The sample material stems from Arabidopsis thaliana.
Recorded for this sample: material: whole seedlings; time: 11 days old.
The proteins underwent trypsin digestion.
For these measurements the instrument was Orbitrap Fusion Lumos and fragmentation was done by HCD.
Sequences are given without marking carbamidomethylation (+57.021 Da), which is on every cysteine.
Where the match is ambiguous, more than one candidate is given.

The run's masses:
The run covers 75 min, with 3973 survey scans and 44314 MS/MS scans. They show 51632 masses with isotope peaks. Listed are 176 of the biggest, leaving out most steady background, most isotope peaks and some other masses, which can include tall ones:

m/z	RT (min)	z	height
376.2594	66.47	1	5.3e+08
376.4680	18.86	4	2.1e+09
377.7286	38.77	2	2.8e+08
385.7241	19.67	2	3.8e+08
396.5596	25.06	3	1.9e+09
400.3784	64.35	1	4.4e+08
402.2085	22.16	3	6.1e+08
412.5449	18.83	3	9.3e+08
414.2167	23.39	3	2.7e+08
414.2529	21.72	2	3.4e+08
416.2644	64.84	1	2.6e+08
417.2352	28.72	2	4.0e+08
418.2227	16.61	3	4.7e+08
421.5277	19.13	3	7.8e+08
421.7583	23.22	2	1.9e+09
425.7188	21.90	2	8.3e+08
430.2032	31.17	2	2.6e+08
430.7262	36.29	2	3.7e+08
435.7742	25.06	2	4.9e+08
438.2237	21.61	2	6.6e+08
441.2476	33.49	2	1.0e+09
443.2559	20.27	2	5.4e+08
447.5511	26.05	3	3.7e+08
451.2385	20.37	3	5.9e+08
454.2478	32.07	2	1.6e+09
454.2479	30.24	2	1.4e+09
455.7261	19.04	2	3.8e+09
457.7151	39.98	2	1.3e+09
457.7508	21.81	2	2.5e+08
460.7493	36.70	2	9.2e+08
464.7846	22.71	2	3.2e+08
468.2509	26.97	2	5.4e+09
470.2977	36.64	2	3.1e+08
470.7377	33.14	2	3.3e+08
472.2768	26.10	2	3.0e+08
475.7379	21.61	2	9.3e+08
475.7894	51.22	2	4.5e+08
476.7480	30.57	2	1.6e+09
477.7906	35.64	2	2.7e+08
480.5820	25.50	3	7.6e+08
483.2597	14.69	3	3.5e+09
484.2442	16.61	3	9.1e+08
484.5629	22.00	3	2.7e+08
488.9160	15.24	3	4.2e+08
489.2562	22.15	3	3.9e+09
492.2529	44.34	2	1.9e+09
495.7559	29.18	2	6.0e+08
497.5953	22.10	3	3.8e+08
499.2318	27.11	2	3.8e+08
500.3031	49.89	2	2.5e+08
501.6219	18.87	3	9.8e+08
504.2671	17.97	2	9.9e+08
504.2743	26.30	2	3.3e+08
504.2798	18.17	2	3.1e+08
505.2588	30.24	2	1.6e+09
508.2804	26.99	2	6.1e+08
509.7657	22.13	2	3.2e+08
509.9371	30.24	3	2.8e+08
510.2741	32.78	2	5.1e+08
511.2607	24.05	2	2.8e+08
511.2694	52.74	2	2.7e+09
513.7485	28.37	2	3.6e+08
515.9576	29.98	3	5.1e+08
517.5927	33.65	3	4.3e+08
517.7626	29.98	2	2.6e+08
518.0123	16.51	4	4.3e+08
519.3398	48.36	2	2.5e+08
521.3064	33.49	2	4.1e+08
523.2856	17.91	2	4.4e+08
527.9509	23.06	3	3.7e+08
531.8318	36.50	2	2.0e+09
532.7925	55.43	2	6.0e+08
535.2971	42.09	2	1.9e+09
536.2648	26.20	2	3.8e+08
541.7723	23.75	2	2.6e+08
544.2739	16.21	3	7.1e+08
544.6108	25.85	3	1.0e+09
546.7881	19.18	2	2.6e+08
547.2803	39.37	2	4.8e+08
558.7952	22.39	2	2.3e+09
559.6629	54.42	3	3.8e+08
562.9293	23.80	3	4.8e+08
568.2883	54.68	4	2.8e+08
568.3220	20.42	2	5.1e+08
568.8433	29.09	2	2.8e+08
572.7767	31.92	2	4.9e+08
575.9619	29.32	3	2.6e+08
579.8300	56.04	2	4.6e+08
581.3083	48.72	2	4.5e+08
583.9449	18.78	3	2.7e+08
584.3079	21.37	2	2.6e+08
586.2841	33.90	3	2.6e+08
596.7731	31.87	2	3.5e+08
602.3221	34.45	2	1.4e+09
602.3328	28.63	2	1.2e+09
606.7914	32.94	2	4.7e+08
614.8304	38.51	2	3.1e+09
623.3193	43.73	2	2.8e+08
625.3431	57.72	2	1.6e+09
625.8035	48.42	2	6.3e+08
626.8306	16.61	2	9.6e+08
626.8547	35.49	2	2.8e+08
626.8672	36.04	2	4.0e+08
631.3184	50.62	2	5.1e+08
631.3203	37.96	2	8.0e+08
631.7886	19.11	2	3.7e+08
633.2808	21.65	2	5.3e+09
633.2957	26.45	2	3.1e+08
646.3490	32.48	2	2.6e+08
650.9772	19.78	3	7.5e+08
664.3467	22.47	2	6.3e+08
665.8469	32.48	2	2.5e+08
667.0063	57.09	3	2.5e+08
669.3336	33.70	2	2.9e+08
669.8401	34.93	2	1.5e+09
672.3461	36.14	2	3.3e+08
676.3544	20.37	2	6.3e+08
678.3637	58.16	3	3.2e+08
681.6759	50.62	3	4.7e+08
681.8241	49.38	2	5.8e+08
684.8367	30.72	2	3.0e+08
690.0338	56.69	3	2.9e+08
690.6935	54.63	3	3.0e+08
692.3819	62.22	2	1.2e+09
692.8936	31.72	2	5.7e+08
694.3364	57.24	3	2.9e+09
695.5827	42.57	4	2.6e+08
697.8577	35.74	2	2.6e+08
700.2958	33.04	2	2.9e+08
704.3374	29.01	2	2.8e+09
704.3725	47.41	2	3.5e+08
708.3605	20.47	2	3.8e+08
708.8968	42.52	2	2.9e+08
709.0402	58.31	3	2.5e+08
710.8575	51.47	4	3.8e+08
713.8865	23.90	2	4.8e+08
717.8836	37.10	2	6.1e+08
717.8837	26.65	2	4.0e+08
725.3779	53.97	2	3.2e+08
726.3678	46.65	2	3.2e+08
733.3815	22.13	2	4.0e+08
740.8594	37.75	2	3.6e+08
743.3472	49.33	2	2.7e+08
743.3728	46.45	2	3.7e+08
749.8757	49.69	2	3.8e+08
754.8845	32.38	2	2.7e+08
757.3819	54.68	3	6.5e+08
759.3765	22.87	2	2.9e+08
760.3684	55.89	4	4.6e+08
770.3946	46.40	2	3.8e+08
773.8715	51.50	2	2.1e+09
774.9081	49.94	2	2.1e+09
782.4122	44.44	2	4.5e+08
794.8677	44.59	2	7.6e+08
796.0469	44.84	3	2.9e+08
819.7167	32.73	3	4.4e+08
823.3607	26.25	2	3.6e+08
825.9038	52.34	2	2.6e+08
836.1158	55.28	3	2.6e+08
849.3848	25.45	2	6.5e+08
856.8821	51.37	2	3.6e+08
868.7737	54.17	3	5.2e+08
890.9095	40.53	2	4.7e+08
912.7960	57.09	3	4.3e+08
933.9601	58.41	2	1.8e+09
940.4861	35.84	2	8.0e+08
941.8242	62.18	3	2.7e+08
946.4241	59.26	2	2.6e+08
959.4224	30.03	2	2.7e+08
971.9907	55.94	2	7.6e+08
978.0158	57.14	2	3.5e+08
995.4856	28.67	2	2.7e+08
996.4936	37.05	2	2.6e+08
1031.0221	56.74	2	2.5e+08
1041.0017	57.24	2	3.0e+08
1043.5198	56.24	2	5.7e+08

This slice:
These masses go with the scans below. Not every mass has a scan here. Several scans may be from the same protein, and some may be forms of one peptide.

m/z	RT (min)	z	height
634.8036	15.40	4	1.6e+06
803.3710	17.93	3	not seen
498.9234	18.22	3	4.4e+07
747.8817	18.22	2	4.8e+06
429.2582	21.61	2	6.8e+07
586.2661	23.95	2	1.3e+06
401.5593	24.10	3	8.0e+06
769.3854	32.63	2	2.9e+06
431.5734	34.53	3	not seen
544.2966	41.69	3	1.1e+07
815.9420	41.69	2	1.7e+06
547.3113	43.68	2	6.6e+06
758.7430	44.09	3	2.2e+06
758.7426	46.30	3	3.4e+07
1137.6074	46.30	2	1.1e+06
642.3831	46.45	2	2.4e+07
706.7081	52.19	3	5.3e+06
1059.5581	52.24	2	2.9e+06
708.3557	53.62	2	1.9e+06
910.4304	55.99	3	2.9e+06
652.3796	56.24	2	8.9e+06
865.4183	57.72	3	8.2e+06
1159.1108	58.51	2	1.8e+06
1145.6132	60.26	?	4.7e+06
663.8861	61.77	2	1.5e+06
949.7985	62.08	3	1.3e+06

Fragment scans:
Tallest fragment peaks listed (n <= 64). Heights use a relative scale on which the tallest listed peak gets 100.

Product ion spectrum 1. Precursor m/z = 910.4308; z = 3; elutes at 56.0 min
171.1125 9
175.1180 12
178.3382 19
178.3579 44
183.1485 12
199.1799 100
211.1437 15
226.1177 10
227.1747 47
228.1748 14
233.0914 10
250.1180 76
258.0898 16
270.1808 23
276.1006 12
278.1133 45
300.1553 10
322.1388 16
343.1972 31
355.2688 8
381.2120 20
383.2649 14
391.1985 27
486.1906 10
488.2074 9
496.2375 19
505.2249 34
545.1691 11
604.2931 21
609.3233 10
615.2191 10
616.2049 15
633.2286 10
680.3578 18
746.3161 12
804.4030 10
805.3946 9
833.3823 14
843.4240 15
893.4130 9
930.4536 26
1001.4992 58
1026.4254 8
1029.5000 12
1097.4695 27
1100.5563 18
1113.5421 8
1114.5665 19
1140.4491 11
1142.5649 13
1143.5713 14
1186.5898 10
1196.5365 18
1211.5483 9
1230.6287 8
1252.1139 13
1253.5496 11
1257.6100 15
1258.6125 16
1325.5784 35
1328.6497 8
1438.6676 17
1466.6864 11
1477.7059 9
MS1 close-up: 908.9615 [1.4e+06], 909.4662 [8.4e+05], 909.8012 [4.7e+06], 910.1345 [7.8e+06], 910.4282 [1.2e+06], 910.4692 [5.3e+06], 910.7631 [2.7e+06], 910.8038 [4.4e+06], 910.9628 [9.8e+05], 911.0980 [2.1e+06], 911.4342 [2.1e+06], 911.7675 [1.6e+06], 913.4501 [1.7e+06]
Identified fragments: 381.2120 (y3 +YAK), 496.2375 (y4 +D), 609.3233 (y5 +I), 680.3578 (y6 +A), 843.4240 (y7 +Y), 930.4536 (y8 +S), 1001.4992 (y9 +A), 1100.5563 (y10 +V), 1477.7059 (y13 +YDV), 278.1133 (b2 +NY), 391.1985 (b3 +I), 488.2074 (b4-NH3), 250.1180 (a2), 270.1808 (internal-VVA), 300.1553 (internal-AID), 322.1388 (internal-ASY)
Best hit: NYINGGQFDKDYDVVASYAIDYAK
Reliability: 90%
Other contenders: none
Probable second peptide in the scan: IIMGSVSSFVIQHAPCPVTVVKDNE, charge 3, m/z 909.80; its peaks: 227.1747 (b2), 505.2249 (y4), 604.2931 (y5), 804.4030 (y7), 1257.6100 (y11), 1328.6497 (y12)

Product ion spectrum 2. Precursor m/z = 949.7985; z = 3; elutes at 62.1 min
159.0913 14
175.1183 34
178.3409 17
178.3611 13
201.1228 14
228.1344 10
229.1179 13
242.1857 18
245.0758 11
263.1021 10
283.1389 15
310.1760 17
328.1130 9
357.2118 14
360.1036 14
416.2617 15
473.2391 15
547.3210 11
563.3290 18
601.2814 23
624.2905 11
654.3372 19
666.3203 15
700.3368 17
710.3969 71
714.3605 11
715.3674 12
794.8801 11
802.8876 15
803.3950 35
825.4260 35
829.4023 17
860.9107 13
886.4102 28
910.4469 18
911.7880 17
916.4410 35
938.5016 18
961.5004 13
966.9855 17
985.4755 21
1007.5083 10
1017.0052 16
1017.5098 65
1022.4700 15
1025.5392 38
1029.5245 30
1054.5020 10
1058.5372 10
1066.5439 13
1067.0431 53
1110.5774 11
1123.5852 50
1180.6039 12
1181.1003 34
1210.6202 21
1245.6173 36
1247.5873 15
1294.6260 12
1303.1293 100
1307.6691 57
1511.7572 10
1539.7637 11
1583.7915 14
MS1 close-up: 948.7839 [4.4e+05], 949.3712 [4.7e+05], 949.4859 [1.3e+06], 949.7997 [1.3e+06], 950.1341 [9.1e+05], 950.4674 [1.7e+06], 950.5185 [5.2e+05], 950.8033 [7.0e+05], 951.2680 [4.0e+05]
Identified fragments: 310.1760 (y2 +YK), 473.2391 (y3 +Y), 715.3674 (y5 +IE), 829.4023 (y6 +N), 916.4410 (y7 +S), 1029.5245 (y8 +L), 700.3368 (b8), 886.4102 (b9 +W), 985.4755 (b10 +V), 1247.5873 (b12 +FD), 624.2905 (b12 2+), 1583.7915 (y13-NH3), 159.0913 (imm. W)
Best hit: VGGDGKDAWVFDIDETLLSNIEYYK
Reliability: 90%
Other contenders: none

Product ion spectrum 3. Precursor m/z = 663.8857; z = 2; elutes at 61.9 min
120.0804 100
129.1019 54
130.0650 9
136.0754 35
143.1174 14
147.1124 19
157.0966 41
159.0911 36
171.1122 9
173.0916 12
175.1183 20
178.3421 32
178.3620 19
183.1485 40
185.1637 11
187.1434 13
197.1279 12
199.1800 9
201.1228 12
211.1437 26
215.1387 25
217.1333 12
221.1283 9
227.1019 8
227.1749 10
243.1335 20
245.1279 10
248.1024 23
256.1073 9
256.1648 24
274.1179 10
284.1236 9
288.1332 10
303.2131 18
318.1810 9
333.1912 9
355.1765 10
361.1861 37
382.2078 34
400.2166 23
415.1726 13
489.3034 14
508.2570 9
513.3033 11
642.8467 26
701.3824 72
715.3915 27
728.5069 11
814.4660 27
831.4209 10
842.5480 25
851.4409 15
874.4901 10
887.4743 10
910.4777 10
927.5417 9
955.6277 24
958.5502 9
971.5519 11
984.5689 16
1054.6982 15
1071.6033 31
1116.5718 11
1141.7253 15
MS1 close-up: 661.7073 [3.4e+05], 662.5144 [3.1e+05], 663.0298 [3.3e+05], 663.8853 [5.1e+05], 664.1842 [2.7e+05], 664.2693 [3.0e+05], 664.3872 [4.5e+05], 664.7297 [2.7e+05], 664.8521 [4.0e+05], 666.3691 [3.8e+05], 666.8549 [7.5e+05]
Identified fragments: 147.1124 (y1 +K), 489.3034 (y5), 701.3824 (y7 +PD), 814.4660 (y8 +I), 927.5417 (y9 +L), 984.5689 (y10 +G), 1071.6033 (y11 +S), 157.0966 (b1 +[Carbamyl]-L), 256.1648 (b2 +V), 400.2166 (b4 +SG), 513.3033 (b5 +L), 382.2078 (b4-H2O), 129.1019 (a1), 284.1236 (internal-PDA)
Best hit: [Carbamyl]-LVSGLIPDAGTLK
Reliability: 90%
Other contenders: none

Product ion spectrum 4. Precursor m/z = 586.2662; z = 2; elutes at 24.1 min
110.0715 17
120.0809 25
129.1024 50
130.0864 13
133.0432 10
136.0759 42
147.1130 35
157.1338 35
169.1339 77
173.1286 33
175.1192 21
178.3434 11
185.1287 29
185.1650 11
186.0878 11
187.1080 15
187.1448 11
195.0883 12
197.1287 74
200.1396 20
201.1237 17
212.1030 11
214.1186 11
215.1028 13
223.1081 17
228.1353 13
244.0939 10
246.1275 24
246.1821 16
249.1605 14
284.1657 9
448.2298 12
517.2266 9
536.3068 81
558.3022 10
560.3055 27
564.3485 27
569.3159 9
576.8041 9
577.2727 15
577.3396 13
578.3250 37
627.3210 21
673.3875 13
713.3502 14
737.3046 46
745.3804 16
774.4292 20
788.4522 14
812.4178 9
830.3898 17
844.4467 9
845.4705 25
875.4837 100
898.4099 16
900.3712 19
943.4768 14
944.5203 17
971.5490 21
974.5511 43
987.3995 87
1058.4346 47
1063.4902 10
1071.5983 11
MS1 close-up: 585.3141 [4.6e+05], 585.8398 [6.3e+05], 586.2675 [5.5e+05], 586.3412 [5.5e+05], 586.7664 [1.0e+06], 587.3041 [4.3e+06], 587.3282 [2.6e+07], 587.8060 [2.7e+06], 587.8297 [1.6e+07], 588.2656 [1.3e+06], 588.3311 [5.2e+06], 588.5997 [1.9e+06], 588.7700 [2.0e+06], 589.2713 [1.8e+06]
Identified fragments: 175.1192 (y1 +R), 448.2298 (y3 +SW), 577.2727 (y4 +E), 737.3046 (y5 +C), 900.3712 (y6 +Y), 987.3995 (y7 +S), 1058.4346 (y8 +A), 185.1287 (b2 +IA), 157.1338 (a2), 133.0432 (imm. C(cam)), 136.0759 (imm. Y)
Best hit: IASYCESWR
Reliability: 99%
Other contenders: none

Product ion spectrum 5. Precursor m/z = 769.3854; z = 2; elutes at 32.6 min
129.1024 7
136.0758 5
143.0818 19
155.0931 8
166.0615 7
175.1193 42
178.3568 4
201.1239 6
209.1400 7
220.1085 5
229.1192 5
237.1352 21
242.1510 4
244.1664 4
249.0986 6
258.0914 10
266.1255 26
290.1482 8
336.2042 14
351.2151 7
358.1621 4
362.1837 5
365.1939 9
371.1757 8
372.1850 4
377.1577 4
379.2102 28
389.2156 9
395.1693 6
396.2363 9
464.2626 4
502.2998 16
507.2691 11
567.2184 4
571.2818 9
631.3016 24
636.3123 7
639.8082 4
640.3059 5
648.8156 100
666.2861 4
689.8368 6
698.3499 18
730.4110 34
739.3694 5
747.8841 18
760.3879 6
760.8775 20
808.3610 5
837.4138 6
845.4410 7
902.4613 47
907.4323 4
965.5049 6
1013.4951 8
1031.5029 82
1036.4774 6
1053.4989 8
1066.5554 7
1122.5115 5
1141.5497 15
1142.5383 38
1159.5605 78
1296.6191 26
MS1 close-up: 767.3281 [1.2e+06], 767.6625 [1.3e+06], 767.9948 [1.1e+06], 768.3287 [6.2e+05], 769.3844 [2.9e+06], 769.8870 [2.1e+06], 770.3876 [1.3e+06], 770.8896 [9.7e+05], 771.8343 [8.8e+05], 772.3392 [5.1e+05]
Identified fragments: 175.1193 (y1 +R), 290.1482 (y2 +D), 389.2156 (y3 +V), 502.2998 (y4 +I), 730.4110 (y6 +VE), 845.4410 (y7 +D), 902.4613 (y8 +G), 1031.5029 (y9 +E), 1159.5605 (y10 +Q), 1296.6191 (y11 +H), 648.8156 (y11 2+), 698.3499 (y12 2+ +V), 143.0818 (b1 +[Carbamyl]-V), 242.1510 (b2 +V), 379.2102 (b3 +H), 507.2691 (b4 +Q), 636.3123 (b5 +E), 808.3610 (b7 +GD), 907.4323 (b8 +V), 1036.4774 (b9 +E), 372.1850 (y3-NH3), 1013.4951 (y9-H2O), 1141.5497 (y10-H2O), 1142.5383 (y10-NH3), 571.2818 (y10-H2O 2+), 639.8082 (y11-H2O 2+), 640.3059 (y11-NH3 2+), 689.8368 (y12-NH3 2+), 351.2151 (a3), 760.3879 (prec-H2O 2+), 760.8775 (prec-NH3 2+), 201.1239 (internal-VE-CO), 209.1400 (internal-VH-CO), 229.1192 (internal-VE), 237.1352 (internal-VH), 266.1255 (internal-HQ), 365.1939 (internal-VHQ), 377.1577 (internal-HQE-H2O), 395.1693 (internal-HQE)
Best hit: [Carbamyl]-VVHQEGDVEIVDR
Reliability: 85%
Other contenders: none

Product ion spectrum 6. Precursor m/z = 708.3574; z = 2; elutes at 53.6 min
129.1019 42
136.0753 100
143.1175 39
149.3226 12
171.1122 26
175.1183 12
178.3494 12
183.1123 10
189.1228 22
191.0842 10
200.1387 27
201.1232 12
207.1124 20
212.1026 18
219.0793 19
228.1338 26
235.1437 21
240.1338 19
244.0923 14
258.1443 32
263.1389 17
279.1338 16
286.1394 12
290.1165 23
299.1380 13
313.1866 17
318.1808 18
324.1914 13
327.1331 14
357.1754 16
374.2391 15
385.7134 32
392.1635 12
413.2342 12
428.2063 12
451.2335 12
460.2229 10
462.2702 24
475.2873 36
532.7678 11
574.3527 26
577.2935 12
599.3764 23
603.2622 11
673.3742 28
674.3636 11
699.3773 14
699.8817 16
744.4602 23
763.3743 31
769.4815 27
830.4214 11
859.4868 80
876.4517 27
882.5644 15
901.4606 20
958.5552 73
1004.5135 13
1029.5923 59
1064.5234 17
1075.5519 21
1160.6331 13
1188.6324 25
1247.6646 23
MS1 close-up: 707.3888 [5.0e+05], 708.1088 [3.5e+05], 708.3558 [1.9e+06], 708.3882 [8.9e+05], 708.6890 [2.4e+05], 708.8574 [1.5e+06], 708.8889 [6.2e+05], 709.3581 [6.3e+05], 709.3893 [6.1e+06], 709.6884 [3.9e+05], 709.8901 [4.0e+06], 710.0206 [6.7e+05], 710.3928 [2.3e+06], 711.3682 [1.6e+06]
Identified fragments: 189.1228 (y2 +VA), 462.2702 (b4), 385.7134 (b7 2+ +PNP), 901.4606 (b8 +M), 451.2335 (b8 2+), 1064.5234 (b9 +Y), 532.7678 (b9 2+), 171.1122 (y2-H2O), 207.1124 (a2), 136.0753 (imm. Y)
Best hit: SFKVPNPMYYVA
Reliability: 99%
Other contenders: none

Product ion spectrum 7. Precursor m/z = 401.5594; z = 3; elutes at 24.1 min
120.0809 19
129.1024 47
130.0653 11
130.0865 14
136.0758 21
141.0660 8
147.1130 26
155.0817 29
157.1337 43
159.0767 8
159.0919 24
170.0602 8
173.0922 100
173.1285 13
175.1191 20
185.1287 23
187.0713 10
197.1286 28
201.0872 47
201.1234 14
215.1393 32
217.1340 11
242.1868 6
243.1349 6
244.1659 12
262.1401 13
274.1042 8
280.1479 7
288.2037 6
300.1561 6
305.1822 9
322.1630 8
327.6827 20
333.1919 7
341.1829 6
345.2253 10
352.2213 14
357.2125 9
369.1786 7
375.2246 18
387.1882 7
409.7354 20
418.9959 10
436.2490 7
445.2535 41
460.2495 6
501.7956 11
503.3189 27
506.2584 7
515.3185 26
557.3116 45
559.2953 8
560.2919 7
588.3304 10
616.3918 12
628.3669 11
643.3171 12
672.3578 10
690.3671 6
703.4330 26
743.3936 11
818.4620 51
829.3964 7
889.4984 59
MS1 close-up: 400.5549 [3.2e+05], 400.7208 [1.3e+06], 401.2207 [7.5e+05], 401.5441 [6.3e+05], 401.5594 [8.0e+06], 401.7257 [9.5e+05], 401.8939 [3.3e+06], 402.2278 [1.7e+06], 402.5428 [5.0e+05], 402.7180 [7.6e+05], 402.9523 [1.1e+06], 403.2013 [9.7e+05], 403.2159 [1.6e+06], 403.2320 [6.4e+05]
Identified fragments: 147.1130 (y1 +K), 262.1401 (y2 +D), 375.2246 (y3 +L), 503.3189 (y4 +K), 703.4330 (y6 +SI), 352.2213 (y6 2+), 818.4620 (y7 +D), 409.7354 (y7 2+), 889.4984 (y8 +A), 445.2535 (y8 2+), 501.7956 (y9 2+ +I), 201.0872 (b2 +AE), 129.1024 (y1-H2O), 130.0865 (y1-NH3), 357.2125 (y3-H2O), 436.2490 (y8-H2O 2+), 557.3116 (y10-H2O 2+), 173.0922 (a2), 157.1337 (internal-IA-CO), 159.0767 (internal-AD-CO), 173.1285 (internal-SI-CO), 185.1287 (internal-IA), 187.0713 (internal-AD), 201.1234 (internal-SI), 215.1393 (internal-EI-CO), 242.1868 (internal-IK), 243.1349 (internal-EI), 274.1042 (internal-ADS), 300.1561 (internal-IAD), 387.1882 (internal-IADS)
Best hit: AEIADSIKLDK
Reliability: 99%
Other contenders: none

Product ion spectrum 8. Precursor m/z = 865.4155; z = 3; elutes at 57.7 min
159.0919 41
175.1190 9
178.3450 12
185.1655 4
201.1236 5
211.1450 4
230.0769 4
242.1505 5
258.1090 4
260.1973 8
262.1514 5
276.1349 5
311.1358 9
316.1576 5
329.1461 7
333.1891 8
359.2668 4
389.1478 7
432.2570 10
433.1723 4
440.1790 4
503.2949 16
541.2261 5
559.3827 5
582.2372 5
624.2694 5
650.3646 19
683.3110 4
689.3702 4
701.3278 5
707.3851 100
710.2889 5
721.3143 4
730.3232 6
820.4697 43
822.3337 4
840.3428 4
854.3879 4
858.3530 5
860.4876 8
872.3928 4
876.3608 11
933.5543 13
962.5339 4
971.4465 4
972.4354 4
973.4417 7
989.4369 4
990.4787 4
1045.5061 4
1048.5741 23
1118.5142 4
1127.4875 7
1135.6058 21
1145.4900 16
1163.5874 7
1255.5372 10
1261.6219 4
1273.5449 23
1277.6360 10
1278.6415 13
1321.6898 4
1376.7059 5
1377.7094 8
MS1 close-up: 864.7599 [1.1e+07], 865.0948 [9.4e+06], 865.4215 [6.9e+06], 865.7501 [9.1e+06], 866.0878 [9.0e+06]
Identified fragments: 175.1190 (y1 +R), 262.1514 (y2 +S), 333.1891 (y3 +A), 432.2570 (y4 +V), 503.2949 (y5 +A), 650.3646 (y6 +F), 707.3851 (y7 +G), 820.4697 (y8 +L), 933.5543 (y9 +L), 1048.5741 (y10 +D), 1135.6058 (y11 +S), 1321.6898 (y12 +W), 701.3278 (b6), 872.3928 (b8 +GN), 973.4417 (b9 +T), 1145.4900 (b11 +GD), 1273.5449 (b12 +Q), 730.3232 (b13 2+ +W), 689.3702 (y7-H2O), 433.1723 (b4-H2O), 683.3110 (b6-H2O), 854.3879 (b8-H2O), 1127.4875 (b11-H2O), 1255.5372 (b12-H2O), 721.3143 (b13-H2O 2+), 242.1505 (internal-AVA), 276.1349 (internal-GFA), 389.1478 (internal-WSD), 159.0919 (imm. W)
Best hit: EGYTIHGNTGDQWSDLLGFAVASR
Reliability: 99%
Other contenders: none

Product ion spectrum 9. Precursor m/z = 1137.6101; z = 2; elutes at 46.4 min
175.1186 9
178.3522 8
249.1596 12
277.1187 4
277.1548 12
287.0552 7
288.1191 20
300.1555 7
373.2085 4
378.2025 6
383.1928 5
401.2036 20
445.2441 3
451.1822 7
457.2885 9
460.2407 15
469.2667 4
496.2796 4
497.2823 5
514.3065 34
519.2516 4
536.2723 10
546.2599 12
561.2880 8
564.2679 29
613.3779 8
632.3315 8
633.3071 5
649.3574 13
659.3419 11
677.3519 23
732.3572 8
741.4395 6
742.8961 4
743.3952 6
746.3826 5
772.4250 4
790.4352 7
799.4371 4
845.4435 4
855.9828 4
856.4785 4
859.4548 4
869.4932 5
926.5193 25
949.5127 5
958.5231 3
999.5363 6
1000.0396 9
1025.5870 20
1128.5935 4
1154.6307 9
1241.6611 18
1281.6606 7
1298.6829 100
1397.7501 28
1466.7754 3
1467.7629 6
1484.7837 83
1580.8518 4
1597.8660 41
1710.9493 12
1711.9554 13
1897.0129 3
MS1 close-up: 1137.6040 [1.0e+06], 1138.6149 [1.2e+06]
Identified fragments: 175.1186 (y1 +R), 457.2885 (y4 +PGK), 514.3065 (y5 +G), 613.3779 (y6 +V), 741.4395 (y7 +Q), 869.4932 (y8 +Q), 926.5193 (y9 +G), 1025.5870 (y10 +V), 1154.6307 (y11 +E), 1241.6611 (y12 +S), 1298.6829 (y13 +G), 1397.7501 (y14 +V), 1484.7837 (y15 +S), 742.8961 (y15 2+), 1597.8660 (y16 +I), 799.4371 (y16 2+), 1710.9493 (y17 +I), 855.9828 (y17 2+), 1897.0129 (y19 +GE), 999.5363 (y20 2+ +T), 277.1548 (b2 +YL), 378.2025 (b3 +T), 564.2679 (b5 +GE), 677.3519 (b6 +I), 790.4352 (b7 +I), 497.2823 (y5-NH3), 1281.6606 (y13-NH3), 1466.7754 (y15-H2O), 1467.7629 (y15-NH3), 1580.8518 (y16-NH3), 546.2599 (b5-H2O), 659.3419 (b6-H2O), 772.4250 (b7-H2O), 859.4548 (b8-H2O), 958.5231 (b9-H2O), 249.1596 (a2), 536.2723 (a5), 649.3574 (a6), 1128.5935 (prec-H2O 2+), 288.1191 (internal-TGE), 300.1555 (internal-GEI), 401.2036 (internal-LTGE), 743.3952 (y15 2+ M+1), 856.4785 (y17 2+ M+1), 1000.0396 (y20 2+ M+1), 1711.9554 (y17 M+1)
Best hit: YLTGEIISVGSEVGQQVGPGKR
Reliability: 99%
Other contenders: none

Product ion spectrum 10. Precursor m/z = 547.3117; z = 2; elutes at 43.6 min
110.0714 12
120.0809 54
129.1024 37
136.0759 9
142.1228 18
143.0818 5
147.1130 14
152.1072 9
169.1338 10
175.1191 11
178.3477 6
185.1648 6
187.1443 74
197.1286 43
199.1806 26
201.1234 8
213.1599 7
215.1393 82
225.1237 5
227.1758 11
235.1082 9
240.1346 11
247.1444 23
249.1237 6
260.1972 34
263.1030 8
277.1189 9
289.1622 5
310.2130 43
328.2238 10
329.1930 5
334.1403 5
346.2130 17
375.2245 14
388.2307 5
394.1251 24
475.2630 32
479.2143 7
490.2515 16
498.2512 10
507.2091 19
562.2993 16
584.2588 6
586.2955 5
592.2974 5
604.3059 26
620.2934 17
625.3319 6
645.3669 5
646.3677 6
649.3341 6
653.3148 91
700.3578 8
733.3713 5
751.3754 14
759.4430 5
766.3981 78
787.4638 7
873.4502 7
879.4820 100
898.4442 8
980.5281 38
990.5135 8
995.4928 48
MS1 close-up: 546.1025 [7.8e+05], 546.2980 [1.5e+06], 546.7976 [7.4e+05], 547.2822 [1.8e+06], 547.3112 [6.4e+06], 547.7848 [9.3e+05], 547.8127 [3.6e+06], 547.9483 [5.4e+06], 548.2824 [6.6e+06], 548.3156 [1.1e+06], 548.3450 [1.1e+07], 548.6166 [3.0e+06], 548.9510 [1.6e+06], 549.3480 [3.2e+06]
Identified fragments: 147.1130 (y1 +K), 260.1972 (y2 +I), 375.2245 (y3 +D), 490.2515 (y4 +D), 653.3148 (y5 +Y), 766.3981 (y6 +I), 879.4820 (y7 +L), 980.5281 (y8 +T), 215.1393 (b2 +LT), 328.2238 (b3 +L), 129.1024 (y1-H2O), 197.1286 (b2-H2O), 310.2130 (b3-H2O), 187.1443 (a2), 199.1806 (internal-LI-CO), 227.1758 (internal-LI), 394.1251 (internal-YDD), 507.2091 (internal-IYDD), 136.0759 (imm. Y)
Best hit: LTLIYDDIK
Reliability: 99%
Other contenders: none

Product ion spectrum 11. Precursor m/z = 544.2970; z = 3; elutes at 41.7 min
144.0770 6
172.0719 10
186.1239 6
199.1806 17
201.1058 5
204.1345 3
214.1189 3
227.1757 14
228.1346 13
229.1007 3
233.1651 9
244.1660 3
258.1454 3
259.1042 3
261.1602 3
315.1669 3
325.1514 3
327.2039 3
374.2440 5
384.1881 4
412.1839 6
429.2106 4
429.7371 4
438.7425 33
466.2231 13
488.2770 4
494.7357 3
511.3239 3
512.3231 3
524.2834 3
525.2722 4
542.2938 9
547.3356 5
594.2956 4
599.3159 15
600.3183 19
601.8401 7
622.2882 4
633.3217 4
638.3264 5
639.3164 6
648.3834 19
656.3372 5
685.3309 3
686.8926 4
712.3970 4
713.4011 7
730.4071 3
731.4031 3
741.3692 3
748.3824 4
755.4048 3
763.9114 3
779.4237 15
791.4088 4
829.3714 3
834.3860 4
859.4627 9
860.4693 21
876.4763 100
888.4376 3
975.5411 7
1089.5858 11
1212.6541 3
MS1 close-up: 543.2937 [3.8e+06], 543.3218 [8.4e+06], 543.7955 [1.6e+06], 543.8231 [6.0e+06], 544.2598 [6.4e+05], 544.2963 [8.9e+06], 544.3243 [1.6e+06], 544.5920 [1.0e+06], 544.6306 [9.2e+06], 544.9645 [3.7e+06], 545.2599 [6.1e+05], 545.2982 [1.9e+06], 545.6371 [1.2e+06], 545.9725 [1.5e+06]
Identified fragments: 244.1660 (y2 +PK), 547.3356 (y4 +FR), 648.3834 (y5 +T), 779.4237 (y6 +M), 876.4763 (y7 +P), 438.7425 (y7 2+), 975.5411 (y8 +V), 488.2770 (y8 2+), 1089.5858 (y9 +N), 601.8401 (y10 2+ +I), 686.8926 (y12 2+ +GL), 730.4071 (y13 2+ +S), 172.0719 (b2 +NG), 259.1042 (b3 +S), 429.2106 (b5 +GL), 542.2938 (b6 +I), 656.3372 (b7 +N), 755.4048 (b8 +V), 429.7371 (y7-H2O 2+), 412.1839 (b5-NH3), 524.2834 (b6-H2O), 525.2722 (b6-NH3), 638.3264 (b7-H2O), 639.3164 (b7-NH3), 144.0770 (a2), 186.1239 (internal-NV-CO), 201.1058 (internal-PM-CO), 214.1189 (internal-NV), 228.1346 (internal-IN), 229.1007 (internal-PM), 258.1454 (internal-SGL), 315.1669 (internal-GSGL), 327.2039 (internal-INV), 633.3217 (internal-PMTFR)
Best hit: NGSGLINVPMTFRPK
Reliability: 99%
Other contenders: none
Probable second peptide in the scan: LIFIGPPGSGK, charge 2, m/z 543.32; its peaks: 204.1345 (y2), 227.1757 (b2), 374.2440 (b3), 599.3159 (y7), 712.3970 (y8), 859.4627 (y9)

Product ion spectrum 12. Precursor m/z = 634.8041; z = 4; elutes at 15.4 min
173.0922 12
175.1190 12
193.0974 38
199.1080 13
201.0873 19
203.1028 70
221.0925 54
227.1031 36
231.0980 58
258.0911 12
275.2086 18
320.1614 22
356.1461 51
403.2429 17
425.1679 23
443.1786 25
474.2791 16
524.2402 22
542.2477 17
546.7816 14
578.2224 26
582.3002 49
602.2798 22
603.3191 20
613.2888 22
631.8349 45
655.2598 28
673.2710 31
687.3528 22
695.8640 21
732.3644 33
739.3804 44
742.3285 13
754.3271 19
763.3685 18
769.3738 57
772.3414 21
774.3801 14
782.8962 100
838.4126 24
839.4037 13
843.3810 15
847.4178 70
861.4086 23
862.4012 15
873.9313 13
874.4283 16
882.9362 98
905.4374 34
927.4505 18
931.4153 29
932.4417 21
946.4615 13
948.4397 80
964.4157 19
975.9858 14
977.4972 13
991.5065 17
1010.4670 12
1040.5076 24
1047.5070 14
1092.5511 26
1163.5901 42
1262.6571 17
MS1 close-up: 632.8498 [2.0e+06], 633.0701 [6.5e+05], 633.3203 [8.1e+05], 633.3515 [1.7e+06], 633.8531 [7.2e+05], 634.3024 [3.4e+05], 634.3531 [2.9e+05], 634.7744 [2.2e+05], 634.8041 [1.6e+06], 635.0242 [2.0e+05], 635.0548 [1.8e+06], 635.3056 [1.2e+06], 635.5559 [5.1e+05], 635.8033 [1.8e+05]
Identified fragments: 275.2086 (y2 +KK), 991.5065 (y8), 1092.5511 (y9 +T), 546.7816 (y9 2+), 1163.5901 (y10 +A), 582.3002 (y10 2+), 1262.6571 (y11 +V), 631.8349 (y11 2+), 695.8640 (y12 2+ +Q), 739.3804 (y13 2+ +S), 782.8962 (y14 2+ +S), 847.4178 (y15 2+ +E), 882.9362 (y16 2+ +A), 975.9858 (y18 2+ +SV), 1040.5076 (y19 2+ +E), 769.3738 (y21 3+ +PE), 231.0980 (b2 +TE), 673.2710 (b6), 772.3414 (b7 +V), 843.3810 (b8 +A), 687.3528 (y12-NH3 2+), 774.3801 (y14-NH3 2+), 838.4126 (y15-H2O 2+), 873.9313 (y16-H2O 2+), 874.4283 (y16-NH3 2+), 655.2598 (b6-H2O), 754.3271 (b7-H2O), 203.1028 (a2), 173.0922 (internal-AT), 199.1080 (internal-EP-CO), 201.0873 (internal-AE), 227.1031 (internal-EP), 356.1461 (internal-EPE), 443.1786 (internal-PEES), 542.2477 (internal-PEESV), 613.2888 (internal-PEESVA)
Best hit: TEPEESVAESSQVATSNKEEEKK
Reliability: 99%
Other contenders: none

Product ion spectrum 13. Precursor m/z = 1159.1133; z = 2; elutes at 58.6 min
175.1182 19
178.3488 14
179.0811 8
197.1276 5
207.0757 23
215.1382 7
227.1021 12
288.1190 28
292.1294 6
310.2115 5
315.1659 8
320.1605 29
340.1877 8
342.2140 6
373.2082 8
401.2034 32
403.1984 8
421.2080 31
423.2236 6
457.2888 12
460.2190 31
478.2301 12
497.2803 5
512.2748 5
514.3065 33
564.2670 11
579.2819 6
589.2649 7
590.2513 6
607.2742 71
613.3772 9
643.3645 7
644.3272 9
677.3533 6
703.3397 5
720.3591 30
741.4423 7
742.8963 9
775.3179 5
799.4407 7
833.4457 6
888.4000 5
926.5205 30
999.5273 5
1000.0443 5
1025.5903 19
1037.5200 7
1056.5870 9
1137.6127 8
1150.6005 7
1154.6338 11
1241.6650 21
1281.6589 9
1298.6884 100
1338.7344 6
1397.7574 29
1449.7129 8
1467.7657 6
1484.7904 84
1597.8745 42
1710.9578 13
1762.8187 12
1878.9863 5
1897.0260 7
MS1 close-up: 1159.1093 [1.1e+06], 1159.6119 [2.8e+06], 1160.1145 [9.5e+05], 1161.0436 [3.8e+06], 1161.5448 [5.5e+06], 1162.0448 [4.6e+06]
Against scan 9, the neutral mass is about 43.01 Da heavier. Shared peaks include that scan's y14, y15, y15 2+, y16, y16 2+, y17, y19 and y20 2+. Shifted by that mass: that scan's b2 to 320.1605, b3 to 421.2080, b5 to 607.2742, b6 to 720.3591, b7 to 833.4457.
Identified fragments: 175.1182 (y1 +R), 457.2888 (y4 +PGK), 514.3065 (y5 +G), 613.3772 (y6 +V), 741.4423 (y7 +Q), 926.5205 (y9 +GQ), 1025.5903 (y10 +V), 1154.6338 (y11 +E), 1241.6650 (y12 +S), 1298.6884 (y13 +G), 1397.7574 (y14 +V), 1484.7904 (y15 +S), 742.8963 (y15 2+), 1597.8745 (y16 +I), 799.4407 (y16 2+), 1710.9578 (y17 +I), 1897.0260 (y19 +GE), 999.5273 (y20 2+ +T), 207.0757 (b1 +[Carbamyl]-Y), 320.1605 (b2 +L), 421.2080 (b3 +T), 478.2301 (b4 +G), 607.2742 (b5 +E), 720.3591 (b6 +I), 833.4457 (b7 +I), 497.2803 (y5-NH3), 1137.6127 (y11-NH3), 1281.6589 (y13-NH3), 1467.7657 (y15-NH3), 403.1984 (b3-H2O), 460.2190 (b4-H2O), 589.2649 (b5-H2O), 179.0811 (a1), 579.2819 (a5), 1150.6005 (prec-NH3 2+), 197.1276 (internal-LT-H2O), 215.1382 (internal-LT), 288.1190 (internal-TGE), 401.2034 (internal-LTGE)
Best hit: [Carbamyl]-YLTGEIISVGSEVGQQVGPGKR
Reliability: 90%
Other contenders: none

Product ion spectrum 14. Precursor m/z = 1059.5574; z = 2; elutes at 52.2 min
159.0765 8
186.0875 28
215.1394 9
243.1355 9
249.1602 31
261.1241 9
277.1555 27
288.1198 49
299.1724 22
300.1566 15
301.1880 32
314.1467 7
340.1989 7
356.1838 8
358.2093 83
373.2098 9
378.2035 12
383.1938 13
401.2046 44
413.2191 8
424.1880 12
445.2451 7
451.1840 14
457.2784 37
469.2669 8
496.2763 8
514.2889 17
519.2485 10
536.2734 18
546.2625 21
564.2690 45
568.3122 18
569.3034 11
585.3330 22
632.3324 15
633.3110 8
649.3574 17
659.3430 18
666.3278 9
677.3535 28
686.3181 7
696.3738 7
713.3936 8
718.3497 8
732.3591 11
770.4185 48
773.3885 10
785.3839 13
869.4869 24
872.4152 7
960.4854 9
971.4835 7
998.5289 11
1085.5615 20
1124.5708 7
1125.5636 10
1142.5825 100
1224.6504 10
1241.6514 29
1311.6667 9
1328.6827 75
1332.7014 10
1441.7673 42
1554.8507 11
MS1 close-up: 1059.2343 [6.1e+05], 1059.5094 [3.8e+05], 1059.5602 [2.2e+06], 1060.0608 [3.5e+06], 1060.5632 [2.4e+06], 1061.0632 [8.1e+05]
Compared with scan 9, the neutral mass is about 156.11 Da lighter. Shared peaks include that scan's b2, b3, b5 and b6. Shifted by that mass: that scan's y4 to 301.1880 (y3 here), y5 to 358.2093 (y4 here), y6 to 457.2784 (y5 here), y7 to 585.3330 (y6 here), y8 to 713.3936 (y7 here).
Identified fragments: 301.1880 (y3 +PGK), 358.2093 (y4 +G), 457.2784 (y5 +V), 585.3330 (y6 +Q), 713.3936 (y7 +Q), 770.4185 (y8 +G), 869.4869 (y9 +V), 998.5289 (y10 +E), 1085.5615 (y11 +S), 1142.5825 (y12 +G), 1241.6514 (y13 +V), 1328.6827 (y14 +S), 1441.7673 (y15 +I), 1554.8507 (y16 +I), 277.1555 (b2 +YL), 378.2035 (b3 +T), 564.2690 (b5 +GE), 677.3535 (b6 +I), 340.1989 (y4-H2O), 568.3122 (y6-NH3), 696.3738 (y7-NH3), 1124.5708 (y12-H2O), 1125.5636 (y12-NH3), 1311.6667 (y14-NH3), 546.2625 (b5-H2O), 659.3430 (b6-H2O), 249.1602 (a2), 536.2734 (a5), 649.3574 (a6), 159.0765 (internal-TG), 186.0875 (internal-GQ), 215.1394 (internal-LT), 243.1355 (internal-EI), 288.1198 (internal-TGE), 300.1566 (internal-GEI), 314.1467 (internal-GQQ), 401.2046 (internal-LTGE)
Best hit: YLTGEIISVGSEVGQQVGPGK
Reliability: 99%
Other contenders: none

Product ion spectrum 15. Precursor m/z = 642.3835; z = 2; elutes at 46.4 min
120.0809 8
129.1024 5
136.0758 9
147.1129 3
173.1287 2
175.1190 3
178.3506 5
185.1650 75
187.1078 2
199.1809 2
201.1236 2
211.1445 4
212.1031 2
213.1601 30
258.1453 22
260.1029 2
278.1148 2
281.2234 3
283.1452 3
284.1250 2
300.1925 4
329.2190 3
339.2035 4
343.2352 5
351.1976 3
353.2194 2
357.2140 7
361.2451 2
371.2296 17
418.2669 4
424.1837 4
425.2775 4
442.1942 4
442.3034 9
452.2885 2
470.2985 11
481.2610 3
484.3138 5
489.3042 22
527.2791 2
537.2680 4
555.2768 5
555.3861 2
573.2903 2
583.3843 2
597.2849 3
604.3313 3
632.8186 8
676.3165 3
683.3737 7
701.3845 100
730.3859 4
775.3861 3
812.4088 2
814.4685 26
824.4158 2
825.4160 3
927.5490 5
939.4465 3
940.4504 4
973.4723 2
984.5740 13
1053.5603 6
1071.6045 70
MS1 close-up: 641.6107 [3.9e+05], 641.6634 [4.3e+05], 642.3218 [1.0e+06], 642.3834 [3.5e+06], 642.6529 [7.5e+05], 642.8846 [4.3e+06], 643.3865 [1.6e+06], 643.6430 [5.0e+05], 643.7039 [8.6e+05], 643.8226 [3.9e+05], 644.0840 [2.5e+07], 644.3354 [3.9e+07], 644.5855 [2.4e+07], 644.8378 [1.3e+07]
Relative to scan 3, this peptide measures about 43.00 Da lighter. The peaks in common include that scan's y1, y5, y7, y8, y9, y10 and y11. Moved by the same mass: that scan's b2 to 213.1601, b4 to 357.2140, b5 to 470.2985.
Identified fragments: 147.1129 (y1 +K), 361.2451 (y3 +TL), 418.2669 (y4 +G), 489.3042 (y5 +A), 604.3313 (y6 +D), 701.3845 (y7 +P), 351.1976 (y7 2+), 814.4685 (y8 +I), 927.5490 (y9 +L), 984.5740 (y10 +G), 1071.6045 (y11 +S), 213.1601 (b2 +LV), 300.1925 (b3 +S), 357.2140 (b4 +G), 470.2985 (b5 +L), 583.3843 (b6 +I), 129.1024 (y1-H2O), 343.2352 (y3-H2O), 683.3737 (y7-H2O), 339.2035 (b4-H2O), 452.2885 (b5-H2O), 185.1650 (a2), 329.2190 (a4), 442.3034 (a5), 555.3861 (a6), 187.1078 (internal-VS), 211.1445 (internal-IP), 258.1453 (internal-SGL), 284.1250 (internal-PDA), 371.2296 (internal-SGLI), 442.1942 (internal-PDAGT), 555.2768 (internal-PDAGTL)
Best hit: LVSGLIPDAGTLK
Reliability: 99%
Other contenders: none

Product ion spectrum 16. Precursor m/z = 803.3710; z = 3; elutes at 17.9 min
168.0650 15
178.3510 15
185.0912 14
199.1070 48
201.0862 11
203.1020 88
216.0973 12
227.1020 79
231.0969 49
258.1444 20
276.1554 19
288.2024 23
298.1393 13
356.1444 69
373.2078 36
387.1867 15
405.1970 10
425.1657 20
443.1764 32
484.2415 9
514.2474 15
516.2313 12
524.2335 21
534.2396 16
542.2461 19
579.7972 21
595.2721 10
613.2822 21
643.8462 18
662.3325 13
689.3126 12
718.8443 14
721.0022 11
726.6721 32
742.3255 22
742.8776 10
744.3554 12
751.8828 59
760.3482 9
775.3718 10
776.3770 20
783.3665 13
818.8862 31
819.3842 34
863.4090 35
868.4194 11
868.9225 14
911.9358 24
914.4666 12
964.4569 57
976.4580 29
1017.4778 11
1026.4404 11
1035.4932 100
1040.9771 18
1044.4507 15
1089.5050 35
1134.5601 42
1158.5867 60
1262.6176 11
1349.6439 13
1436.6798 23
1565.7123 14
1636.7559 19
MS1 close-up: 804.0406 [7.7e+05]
Relative to scan 12, the neutral mass is about 128.10 Da lighter. Recurring here: that scan's b2. Shifted by that mass, divided by the ion's charge: scan 12's y8 to 863.4090 (y7 here), y9 to 964.4569 (y8 here), y10 to 1035.4932 (y9 here), y11 to 1134.5601 (y10 here), y14 2+ to 718.8443 (y13 2+ here).
Identified fragments: 276.1554 (y2 +EK), 405.1970 (y3 +E), 203.1020 (y3 2+), 534.2396 (y4 +E), 662.3325 (y5 +K), 776.3770 (y6 +N), 863.4090 (y7 +S), 964.4569 (y8 +T), 1035.4932 (y9 +A), 1134.5601 (y10 +V), 1262.6176 (y11 +Q), 1349.6439 (y12 +S), 1436.6798 (y13 +S), 718.8443 (y13 2+), 1565.7123 (y14 +E), 783.3665 (y14 2+), 1636.7559 (y15 +A), 818.8862 (y15 2+), 868.4194 (y16 2+ +V), 911.9358 (y17 2+ +S), 976.4580 (y18 2+ +E), 1040.9771 (y19 2+ +E), 1089.5050 (y20 2+ +P), 726.6721 (y20 3+), 231.0969 (b2 +TE), 258.1444 (y2-H2O), 387.1867 (y3-H2O), 516.2313 (y4-H2O), 1017.4778 (y9-H2O), 199.1070 (internal-EP-CO), 201.0862 (internal-AE), 216.0973 (internal-SQ), 227.1020 (internal-EP), 356.1444 (internal-EPE), 443.1764 (internal-PEES), 542.2461 (internal-PEESV), 613.2822 (internal-PEESVA), 819.3842 (y15 2+ M+1), 868.9225 (y16 2+ M+1)
Best hit: TEPEESVAESSQVATSNKEEEK
Reliability: 99%
Other contenders: none

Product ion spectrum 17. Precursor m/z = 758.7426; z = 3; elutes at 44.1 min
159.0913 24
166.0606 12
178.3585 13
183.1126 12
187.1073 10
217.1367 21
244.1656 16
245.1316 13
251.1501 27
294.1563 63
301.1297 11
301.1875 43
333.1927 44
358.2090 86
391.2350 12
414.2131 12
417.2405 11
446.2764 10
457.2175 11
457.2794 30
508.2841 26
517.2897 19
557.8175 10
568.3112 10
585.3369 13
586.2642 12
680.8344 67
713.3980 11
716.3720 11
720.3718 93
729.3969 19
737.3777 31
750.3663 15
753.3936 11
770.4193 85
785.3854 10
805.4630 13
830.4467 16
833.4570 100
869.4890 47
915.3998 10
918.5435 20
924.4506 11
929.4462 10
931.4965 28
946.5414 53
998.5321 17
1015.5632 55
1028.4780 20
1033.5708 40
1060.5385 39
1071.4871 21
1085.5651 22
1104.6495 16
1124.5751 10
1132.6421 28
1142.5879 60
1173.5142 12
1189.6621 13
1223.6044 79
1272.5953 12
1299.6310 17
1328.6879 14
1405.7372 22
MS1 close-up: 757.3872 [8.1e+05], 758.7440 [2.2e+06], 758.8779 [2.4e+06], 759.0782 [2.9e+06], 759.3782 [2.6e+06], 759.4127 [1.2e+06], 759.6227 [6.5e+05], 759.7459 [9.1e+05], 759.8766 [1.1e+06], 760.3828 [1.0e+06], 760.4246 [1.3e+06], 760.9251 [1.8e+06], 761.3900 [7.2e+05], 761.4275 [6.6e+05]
Compared with scan 14, this peptide measures about 156.11 Da heavier. Recurring here: scan 14's y6, y7, y8, y9, y10, y11, y12 and y14. Moved by the same mass: that scan's b5 to 720.3718 (b6 here), b6 to 833.4570 (b7 here).
Identified fragments: 301.1875 (y3 +PGK), 358.2090 (y4 +G), 457.2794 (y5 +V), 585.3369 (y6 +Q), 713.3980 (y7 +Q), 770.4193 (y8 +G), 869.4890 (y9 +V), 998.5321 (y10 +E), 1085.5651 (y11 +S), 1142.5879 (y12 +G), 1328.6879 (y14 +SV), 720.3718 (b6), 833.4570 (b7 +I), 946.5414 (b8 +I), 1033.5708 (b9 +S), 517.2897 (b9 2+), 1132.6421 (b10 +V), 1189.6621 (b11 +G), 1405.7372 (b13 +SE), 187.1073 (y2-NH3), 568.3112 (y6-NH3), 753.3936 (y8-NH3), 1124.5751 (y12-H2O), 1015.5632 (b9-H2O), 508.2841 (b9-H2O 2+), 557.8175 (b10-H2O 2+), 805.4630 (a7), 918.5435 (a8), 1104.6495 (a10)
Best hit: RYLTGEIISVGSEVGQQVGPGK
Reliability: 99%
Other contenders: none

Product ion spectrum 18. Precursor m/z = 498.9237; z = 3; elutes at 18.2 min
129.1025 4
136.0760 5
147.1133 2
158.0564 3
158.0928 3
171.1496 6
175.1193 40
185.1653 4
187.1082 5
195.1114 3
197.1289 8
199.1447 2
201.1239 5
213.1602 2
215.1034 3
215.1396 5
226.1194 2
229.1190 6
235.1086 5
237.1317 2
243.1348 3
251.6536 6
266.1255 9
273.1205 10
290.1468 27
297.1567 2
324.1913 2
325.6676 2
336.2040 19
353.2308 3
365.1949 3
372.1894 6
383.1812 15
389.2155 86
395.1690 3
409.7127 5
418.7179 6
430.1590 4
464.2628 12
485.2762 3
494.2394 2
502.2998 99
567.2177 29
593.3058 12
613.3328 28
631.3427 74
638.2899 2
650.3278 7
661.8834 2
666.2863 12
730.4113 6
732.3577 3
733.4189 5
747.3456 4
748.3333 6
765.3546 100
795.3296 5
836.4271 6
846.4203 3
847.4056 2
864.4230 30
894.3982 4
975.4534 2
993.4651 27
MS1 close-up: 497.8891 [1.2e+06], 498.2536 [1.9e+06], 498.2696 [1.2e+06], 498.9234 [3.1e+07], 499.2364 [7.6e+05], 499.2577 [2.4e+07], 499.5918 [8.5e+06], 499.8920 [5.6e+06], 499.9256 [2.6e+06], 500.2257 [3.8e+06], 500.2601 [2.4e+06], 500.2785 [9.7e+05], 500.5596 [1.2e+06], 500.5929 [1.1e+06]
Against scan 5, the neutral mass is about 43.01 Da lighter. Shared peaks include scan 5's y1, y2, y3, y4 and y6. Shifted by that mass: scan 5's b2 to 199.1447, b3 to 336.2040, b4 to 464.2628, b5 to 593.3058, b7 to 765.3546.
Identified fragments: 175.1193 (y1 +R), 290.1468 (y2 +D), 389.2155 (y3 +V), 195.1114 (y3 2+), 502.2998 (y4 +I), 251.6536 (y4 2+), 631.3427 (y5 +E), 730.4113 (y6 +V), 199.1447 (b2 +VV), 336.2040 (b3 +H), 464.2628 (b4 +Q), 593.3058 (b5 +E), 297.1567 (b5 2+), 650.3278 (b6 +G), 325.6676 (b6 2+), 765.3546 (b7 +D), 383.1812 (b7 2+), 864.4230 (b8 +V), 993.4651 (b9 +E), 158.0928 (y1-NH3), 273.1205 (y2-NH3), 372.1894 (y3-NH3), 485.2762 (y4-NH3), 613.3328 (y5-H2O), 747.3456 (b7-H2O), 748.3333 (b7-NH3), 846.4203 (b8-H2O), 975.4534 (b9-H2O), 171.1496 (a2), 836.4271 (a8), 185.1653 (internal-IV-CO), 187.1082 (internal-DV-CO), 201.1239 (internal-VE-CO), 213.1602 (internal-IV), 215.1034 (internal-DV), 215.1396 (internal-EI-CO), 229.1190 (internal-VE), 243.1348 (internal-EI), 266.1255 (internal-HQ), 365.1949 (internal-VHQ), 395.1690 (internal-HQE), 430.1590 (internal-QEGD), 494.2394 (internal-VHQE)
Best hit: VVHQEGDVEIVDR
Reliability: 99%
Other contenders: none

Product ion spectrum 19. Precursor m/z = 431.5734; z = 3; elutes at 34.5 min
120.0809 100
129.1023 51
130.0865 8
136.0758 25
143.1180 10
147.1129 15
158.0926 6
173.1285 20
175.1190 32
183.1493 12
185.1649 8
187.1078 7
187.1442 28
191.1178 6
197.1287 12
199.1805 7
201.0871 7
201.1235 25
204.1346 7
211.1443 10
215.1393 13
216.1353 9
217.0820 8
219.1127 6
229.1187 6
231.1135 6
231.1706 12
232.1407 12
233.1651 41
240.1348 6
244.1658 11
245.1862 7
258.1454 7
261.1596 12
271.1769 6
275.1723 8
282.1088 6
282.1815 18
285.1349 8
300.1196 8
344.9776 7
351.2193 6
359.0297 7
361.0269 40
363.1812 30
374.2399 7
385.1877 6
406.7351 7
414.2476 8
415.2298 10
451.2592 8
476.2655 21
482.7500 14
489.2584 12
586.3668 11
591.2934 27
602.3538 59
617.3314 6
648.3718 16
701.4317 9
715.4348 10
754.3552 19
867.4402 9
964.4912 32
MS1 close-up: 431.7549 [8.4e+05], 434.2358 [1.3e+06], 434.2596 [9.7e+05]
Identified fragments: 175.1190 (y1 +R), 232.1407 (y2 +G), 363.1812 (y3 +M), 476.2655 (y4 +L), 591.2934 (y5 +D), 754.3552 (y6 +Y), 867.4402 (y7 +L), 964.4912 (y8 +P), 482.7500 (y8 2+), 201.1235 (b2 +LS), 158.0926 (y1-NH3), 173.1285 (a2), 136.0758 (imm. Y)
Best hit: LSKPLYDLMGR
Reliability: 99%
Other contenders: none

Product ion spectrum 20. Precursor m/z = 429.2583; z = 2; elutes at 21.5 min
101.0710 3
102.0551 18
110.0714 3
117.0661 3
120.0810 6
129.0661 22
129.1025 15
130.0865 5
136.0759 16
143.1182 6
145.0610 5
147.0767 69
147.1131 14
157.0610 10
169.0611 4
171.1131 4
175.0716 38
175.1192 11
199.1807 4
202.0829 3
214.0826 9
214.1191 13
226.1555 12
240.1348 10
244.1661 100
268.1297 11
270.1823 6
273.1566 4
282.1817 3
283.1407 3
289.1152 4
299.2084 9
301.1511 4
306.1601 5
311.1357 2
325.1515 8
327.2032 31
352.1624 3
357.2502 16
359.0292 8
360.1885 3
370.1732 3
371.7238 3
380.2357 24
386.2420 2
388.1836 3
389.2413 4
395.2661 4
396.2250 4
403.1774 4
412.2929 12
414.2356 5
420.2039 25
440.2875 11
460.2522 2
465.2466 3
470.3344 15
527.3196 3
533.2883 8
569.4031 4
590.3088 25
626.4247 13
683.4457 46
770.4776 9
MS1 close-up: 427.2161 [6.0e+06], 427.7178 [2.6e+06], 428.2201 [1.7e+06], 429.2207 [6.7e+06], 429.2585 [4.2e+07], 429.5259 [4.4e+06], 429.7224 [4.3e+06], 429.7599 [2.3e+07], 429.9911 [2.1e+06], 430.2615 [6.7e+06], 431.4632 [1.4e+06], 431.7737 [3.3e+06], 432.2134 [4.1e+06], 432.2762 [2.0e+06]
Identified fragments: 147.1131 (y1 +K), 244.1661 (y2 +P), 357.2502 (y3 +L), 470.3344 (y4 +L), 569.4031 (y5 +V), 626.4247 (y6 +G), 683.4457 (y7 +G), 770.4776 (y8 +S), 175.0716 (b2 +SS), 289.1152 (b4 +GG), 388.1836 (b5 +V), 129.1025 (y1-H2O), 130.0865 (y1-NH3), 226.1555 (y2-H2O), 157.0610 (b2-H2O), 214.0826 (b3-H2O), 370.1732 (b5-H2O), 147.0767 (a2), 360.1885 (a5), 117.0661 (internal-SG-CO), 145.0610 (internal-SG), 202.0829 (internal-SGG), 214.1191 (internal-GGV), 270.1823 (internal-GVL), 301.1511 (internal-SGGV), 327.2032 (internal-GGVL)
Best hit: SSGGVLLPK
Reliability: 99%
Other contenders: none

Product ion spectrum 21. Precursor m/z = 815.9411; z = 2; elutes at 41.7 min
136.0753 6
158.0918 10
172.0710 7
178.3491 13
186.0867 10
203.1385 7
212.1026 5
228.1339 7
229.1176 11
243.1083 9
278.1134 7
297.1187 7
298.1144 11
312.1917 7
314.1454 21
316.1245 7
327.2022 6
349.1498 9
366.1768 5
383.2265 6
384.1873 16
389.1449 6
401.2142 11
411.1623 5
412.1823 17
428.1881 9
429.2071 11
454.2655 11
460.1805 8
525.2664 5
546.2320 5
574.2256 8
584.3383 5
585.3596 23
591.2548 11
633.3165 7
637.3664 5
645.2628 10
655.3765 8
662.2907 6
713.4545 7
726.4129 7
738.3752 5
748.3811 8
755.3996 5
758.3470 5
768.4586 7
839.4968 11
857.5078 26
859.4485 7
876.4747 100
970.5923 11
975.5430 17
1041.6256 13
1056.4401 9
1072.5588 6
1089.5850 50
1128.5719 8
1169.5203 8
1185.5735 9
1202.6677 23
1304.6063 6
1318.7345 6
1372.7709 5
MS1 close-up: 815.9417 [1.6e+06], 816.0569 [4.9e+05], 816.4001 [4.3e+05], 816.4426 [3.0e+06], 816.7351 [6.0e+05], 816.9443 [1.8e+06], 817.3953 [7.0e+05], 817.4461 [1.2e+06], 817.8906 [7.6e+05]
The same neutral mass as scan 11, in a different charge state and at about the same time. The peaks in common include that scan's b2, b5, b8, y7, y8 and y9.
Identified fragments: 876.4747 (y7), 975.5430 (y8 +V), 1089.5850 (y9 +N), 1202.6677 (y10 +I), 1372.7709 (y12 +GL), 172.0710 (b2 +NG), 316.1245 (b4 +SG), 429.2071 (b5 +L), 755.3996 (b8 +INV), 859.4485 (y7-NH3), 1072.5588 (y9-NH3), 298.1144 (b4-H2O), 412.1823 (b5-NH3), 525.2664 (b6-NH3), 738.3752 (b8-NH3), 401.2142 (a5), 327.2022 (internal-INV), 633.3165 (internal-PMTFR)
Best hit: NGSGLINVPMTFRPK
Reliability: 99%
Other contenders: none

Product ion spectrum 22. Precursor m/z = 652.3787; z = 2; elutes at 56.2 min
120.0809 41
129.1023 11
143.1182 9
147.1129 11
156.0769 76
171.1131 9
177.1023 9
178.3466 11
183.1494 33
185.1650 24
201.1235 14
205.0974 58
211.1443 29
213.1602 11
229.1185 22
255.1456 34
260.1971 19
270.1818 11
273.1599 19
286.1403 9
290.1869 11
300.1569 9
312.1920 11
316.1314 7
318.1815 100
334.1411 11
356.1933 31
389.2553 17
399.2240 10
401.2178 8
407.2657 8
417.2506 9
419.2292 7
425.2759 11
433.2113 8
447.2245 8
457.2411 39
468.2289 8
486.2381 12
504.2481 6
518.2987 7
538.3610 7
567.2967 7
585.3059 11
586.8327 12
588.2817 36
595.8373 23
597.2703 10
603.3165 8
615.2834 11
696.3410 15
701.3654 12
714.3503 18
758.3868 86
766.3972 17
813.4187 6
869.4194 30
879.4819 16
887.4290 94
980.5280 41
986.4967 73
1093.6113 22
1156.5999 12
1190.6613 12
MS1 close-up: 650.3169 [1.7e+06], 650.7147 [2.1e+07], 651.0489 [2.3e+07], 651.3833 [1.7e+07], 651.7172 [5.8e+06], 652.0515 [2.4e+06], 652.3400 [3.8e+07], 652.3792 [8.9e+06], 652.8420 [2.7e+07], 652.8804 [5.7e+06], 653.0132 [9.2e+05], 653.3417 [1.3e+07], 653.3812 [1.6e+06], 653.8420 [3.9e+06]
Relative to scan 10, this peptide measures about 210.13 Da heavier. The peaks in common include scan 10's y1, y2, y6, y7 and y8. Shifted by that mass: scan 10's b2 to 425.2759 (b4 here), b3 to 538.3610 (b5 here).
Identified fragments: 147.1129 (y1 +K), 260.1971 (y2 +I), 766.3972 (y6), 879.4819 (y7 +L), 980.5280 (y8 +T), 1093.6113 (y9 +L), 1190.6613 (y10 +P), 595.8373 (y10 2+), 211.1443 (b2 +IP), 425.2759 (b4 +LT), 538.3610 (b5 +L), 129.1023 (y1-H2O), 586.8327 (y10-H2O 2+), 407.2657 (b4-H2O), 183.1494 (a2)
Best hit: IPLTLIYDDIK
Reliability: 99%
Other contenders: none

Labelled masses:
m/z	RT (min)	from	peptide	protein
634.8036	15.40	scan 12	TEPEESVAESSQVATSNKEEEKK	TATA
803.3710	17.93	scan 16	TEPEESVAESSQVATSNKEEEK	TATA
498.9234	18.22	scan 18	VVHQEGDVEIVDR	hypothetical protein (A0A7G2EKA0)
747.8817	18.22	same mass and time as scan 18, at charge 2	VVHQEGDVEIVDR	hypothetical protein (A0A7G2EKA0)
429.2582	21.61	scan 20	SSGGVLLPK	CPN10-2 (or a close relative)
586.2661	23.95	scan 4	IASYCESWR	hypothetical protein (A0A7G2F1H0)
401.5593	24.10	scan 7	AEIADSIKLDK	hypothetical protein (A0A7G2EKA0)
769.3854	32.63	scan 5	[Carbamyl]-VVHQEGDVEIVDR	hypothetical protein (A0A7G2EKA0)
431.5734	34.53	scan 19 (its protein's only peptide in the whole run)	LSKPLYDLMGR	ECR1 (rests on one peptide)
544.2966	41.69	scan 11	NGSGLINVPMTFRPK	hypothetical protein (A0A7G2EKA0)
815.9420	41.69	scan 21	NGSGLINVPMTFRPK	hypothetical protein (A0A7G2EKA0)
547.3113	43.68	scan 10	LTLIYDDIK	hypothetical protein (A0A7G2EKA0)
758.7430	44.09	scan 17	RYLTGEIISVGSEVGQQVGPGK	CPN10-2
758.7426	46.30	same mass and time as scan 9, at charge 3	YLTGEIISVGSEVGQQVGPGKR	CPN10-2
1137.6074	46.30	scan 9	YLTGEIISVGSEVGQQVGPGKR	CPN10-2
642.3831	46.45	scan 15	LVSGLIPDAGTLK	hypothetical protein (A0A7G2EKA0)
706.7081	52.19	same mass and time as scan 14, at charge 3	YLTGEIISVGSEVGQQVGPGK	CPN10-2
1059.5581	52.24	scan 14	YLTGEIISVGSEVGQQVGPGK	CPN10-2
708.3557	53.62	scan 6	SFKVPNPMYYVA	a variant or close relative of hypothetical protein (A0A7G2F1H0)
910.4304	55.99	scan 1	NYINGGQFDKDYDVVASYAIDYAK	hypothetical protein (A0A7G2F1H0)
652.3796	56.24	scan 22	IPLTLIYDDIK	hypothetical protein (A0A7G2EKA0)
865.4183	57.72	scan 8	EGYTIHGNTGDQWSDLLGFAVASR	hypothetical protein (A0A7G2F1H0)
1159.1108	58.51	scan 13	[Carbamyl]-YLTGEIISVGSEVGQQVGPGKR	CPN10-2
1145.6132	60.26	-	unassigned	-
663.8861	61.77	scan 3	[Carbamyl]-LVSGLIPDAGTLK	hypothetical protein (A0A7G2EKA0)
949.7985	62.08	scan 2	VGGDGKDAWVFDIDETLLSNIEYYK	hypothetical protein (A0A7G2F1H0)

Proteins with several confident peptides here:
- Scans 1, 2, 4, 6 and 8: 5 peptides of hypothetical protein (AT9943_LOCUS17021, A0A7G2F1H0) or of its close relatives.
- Scans 3, 5, 7, 10, 11, 15, 18, 21 and 22: 6 peptides of hypothetical protein (AT9943_LOCUS9383, A0A7G2EKA0). These scans cover residues 14-26, 115-127, 136-146 and 244-269 of its 335 residues.
- Scans 9, 13, 14, 17 and 20: 4 peptides of 10 kDa chaperonin 2, chloroplastic (CPN10-2, O80504). These scans cover residues 70-78 and 85-107 of its 139 residues. 1 of the peptides could also come from a close relative.
- Scans 12 and 16: 2 peptides of Sec-independent protein translocase protein TATA, chloroplastic (TATA, Q9LKU2). These scans cover residues 114-136 of its 147 residues.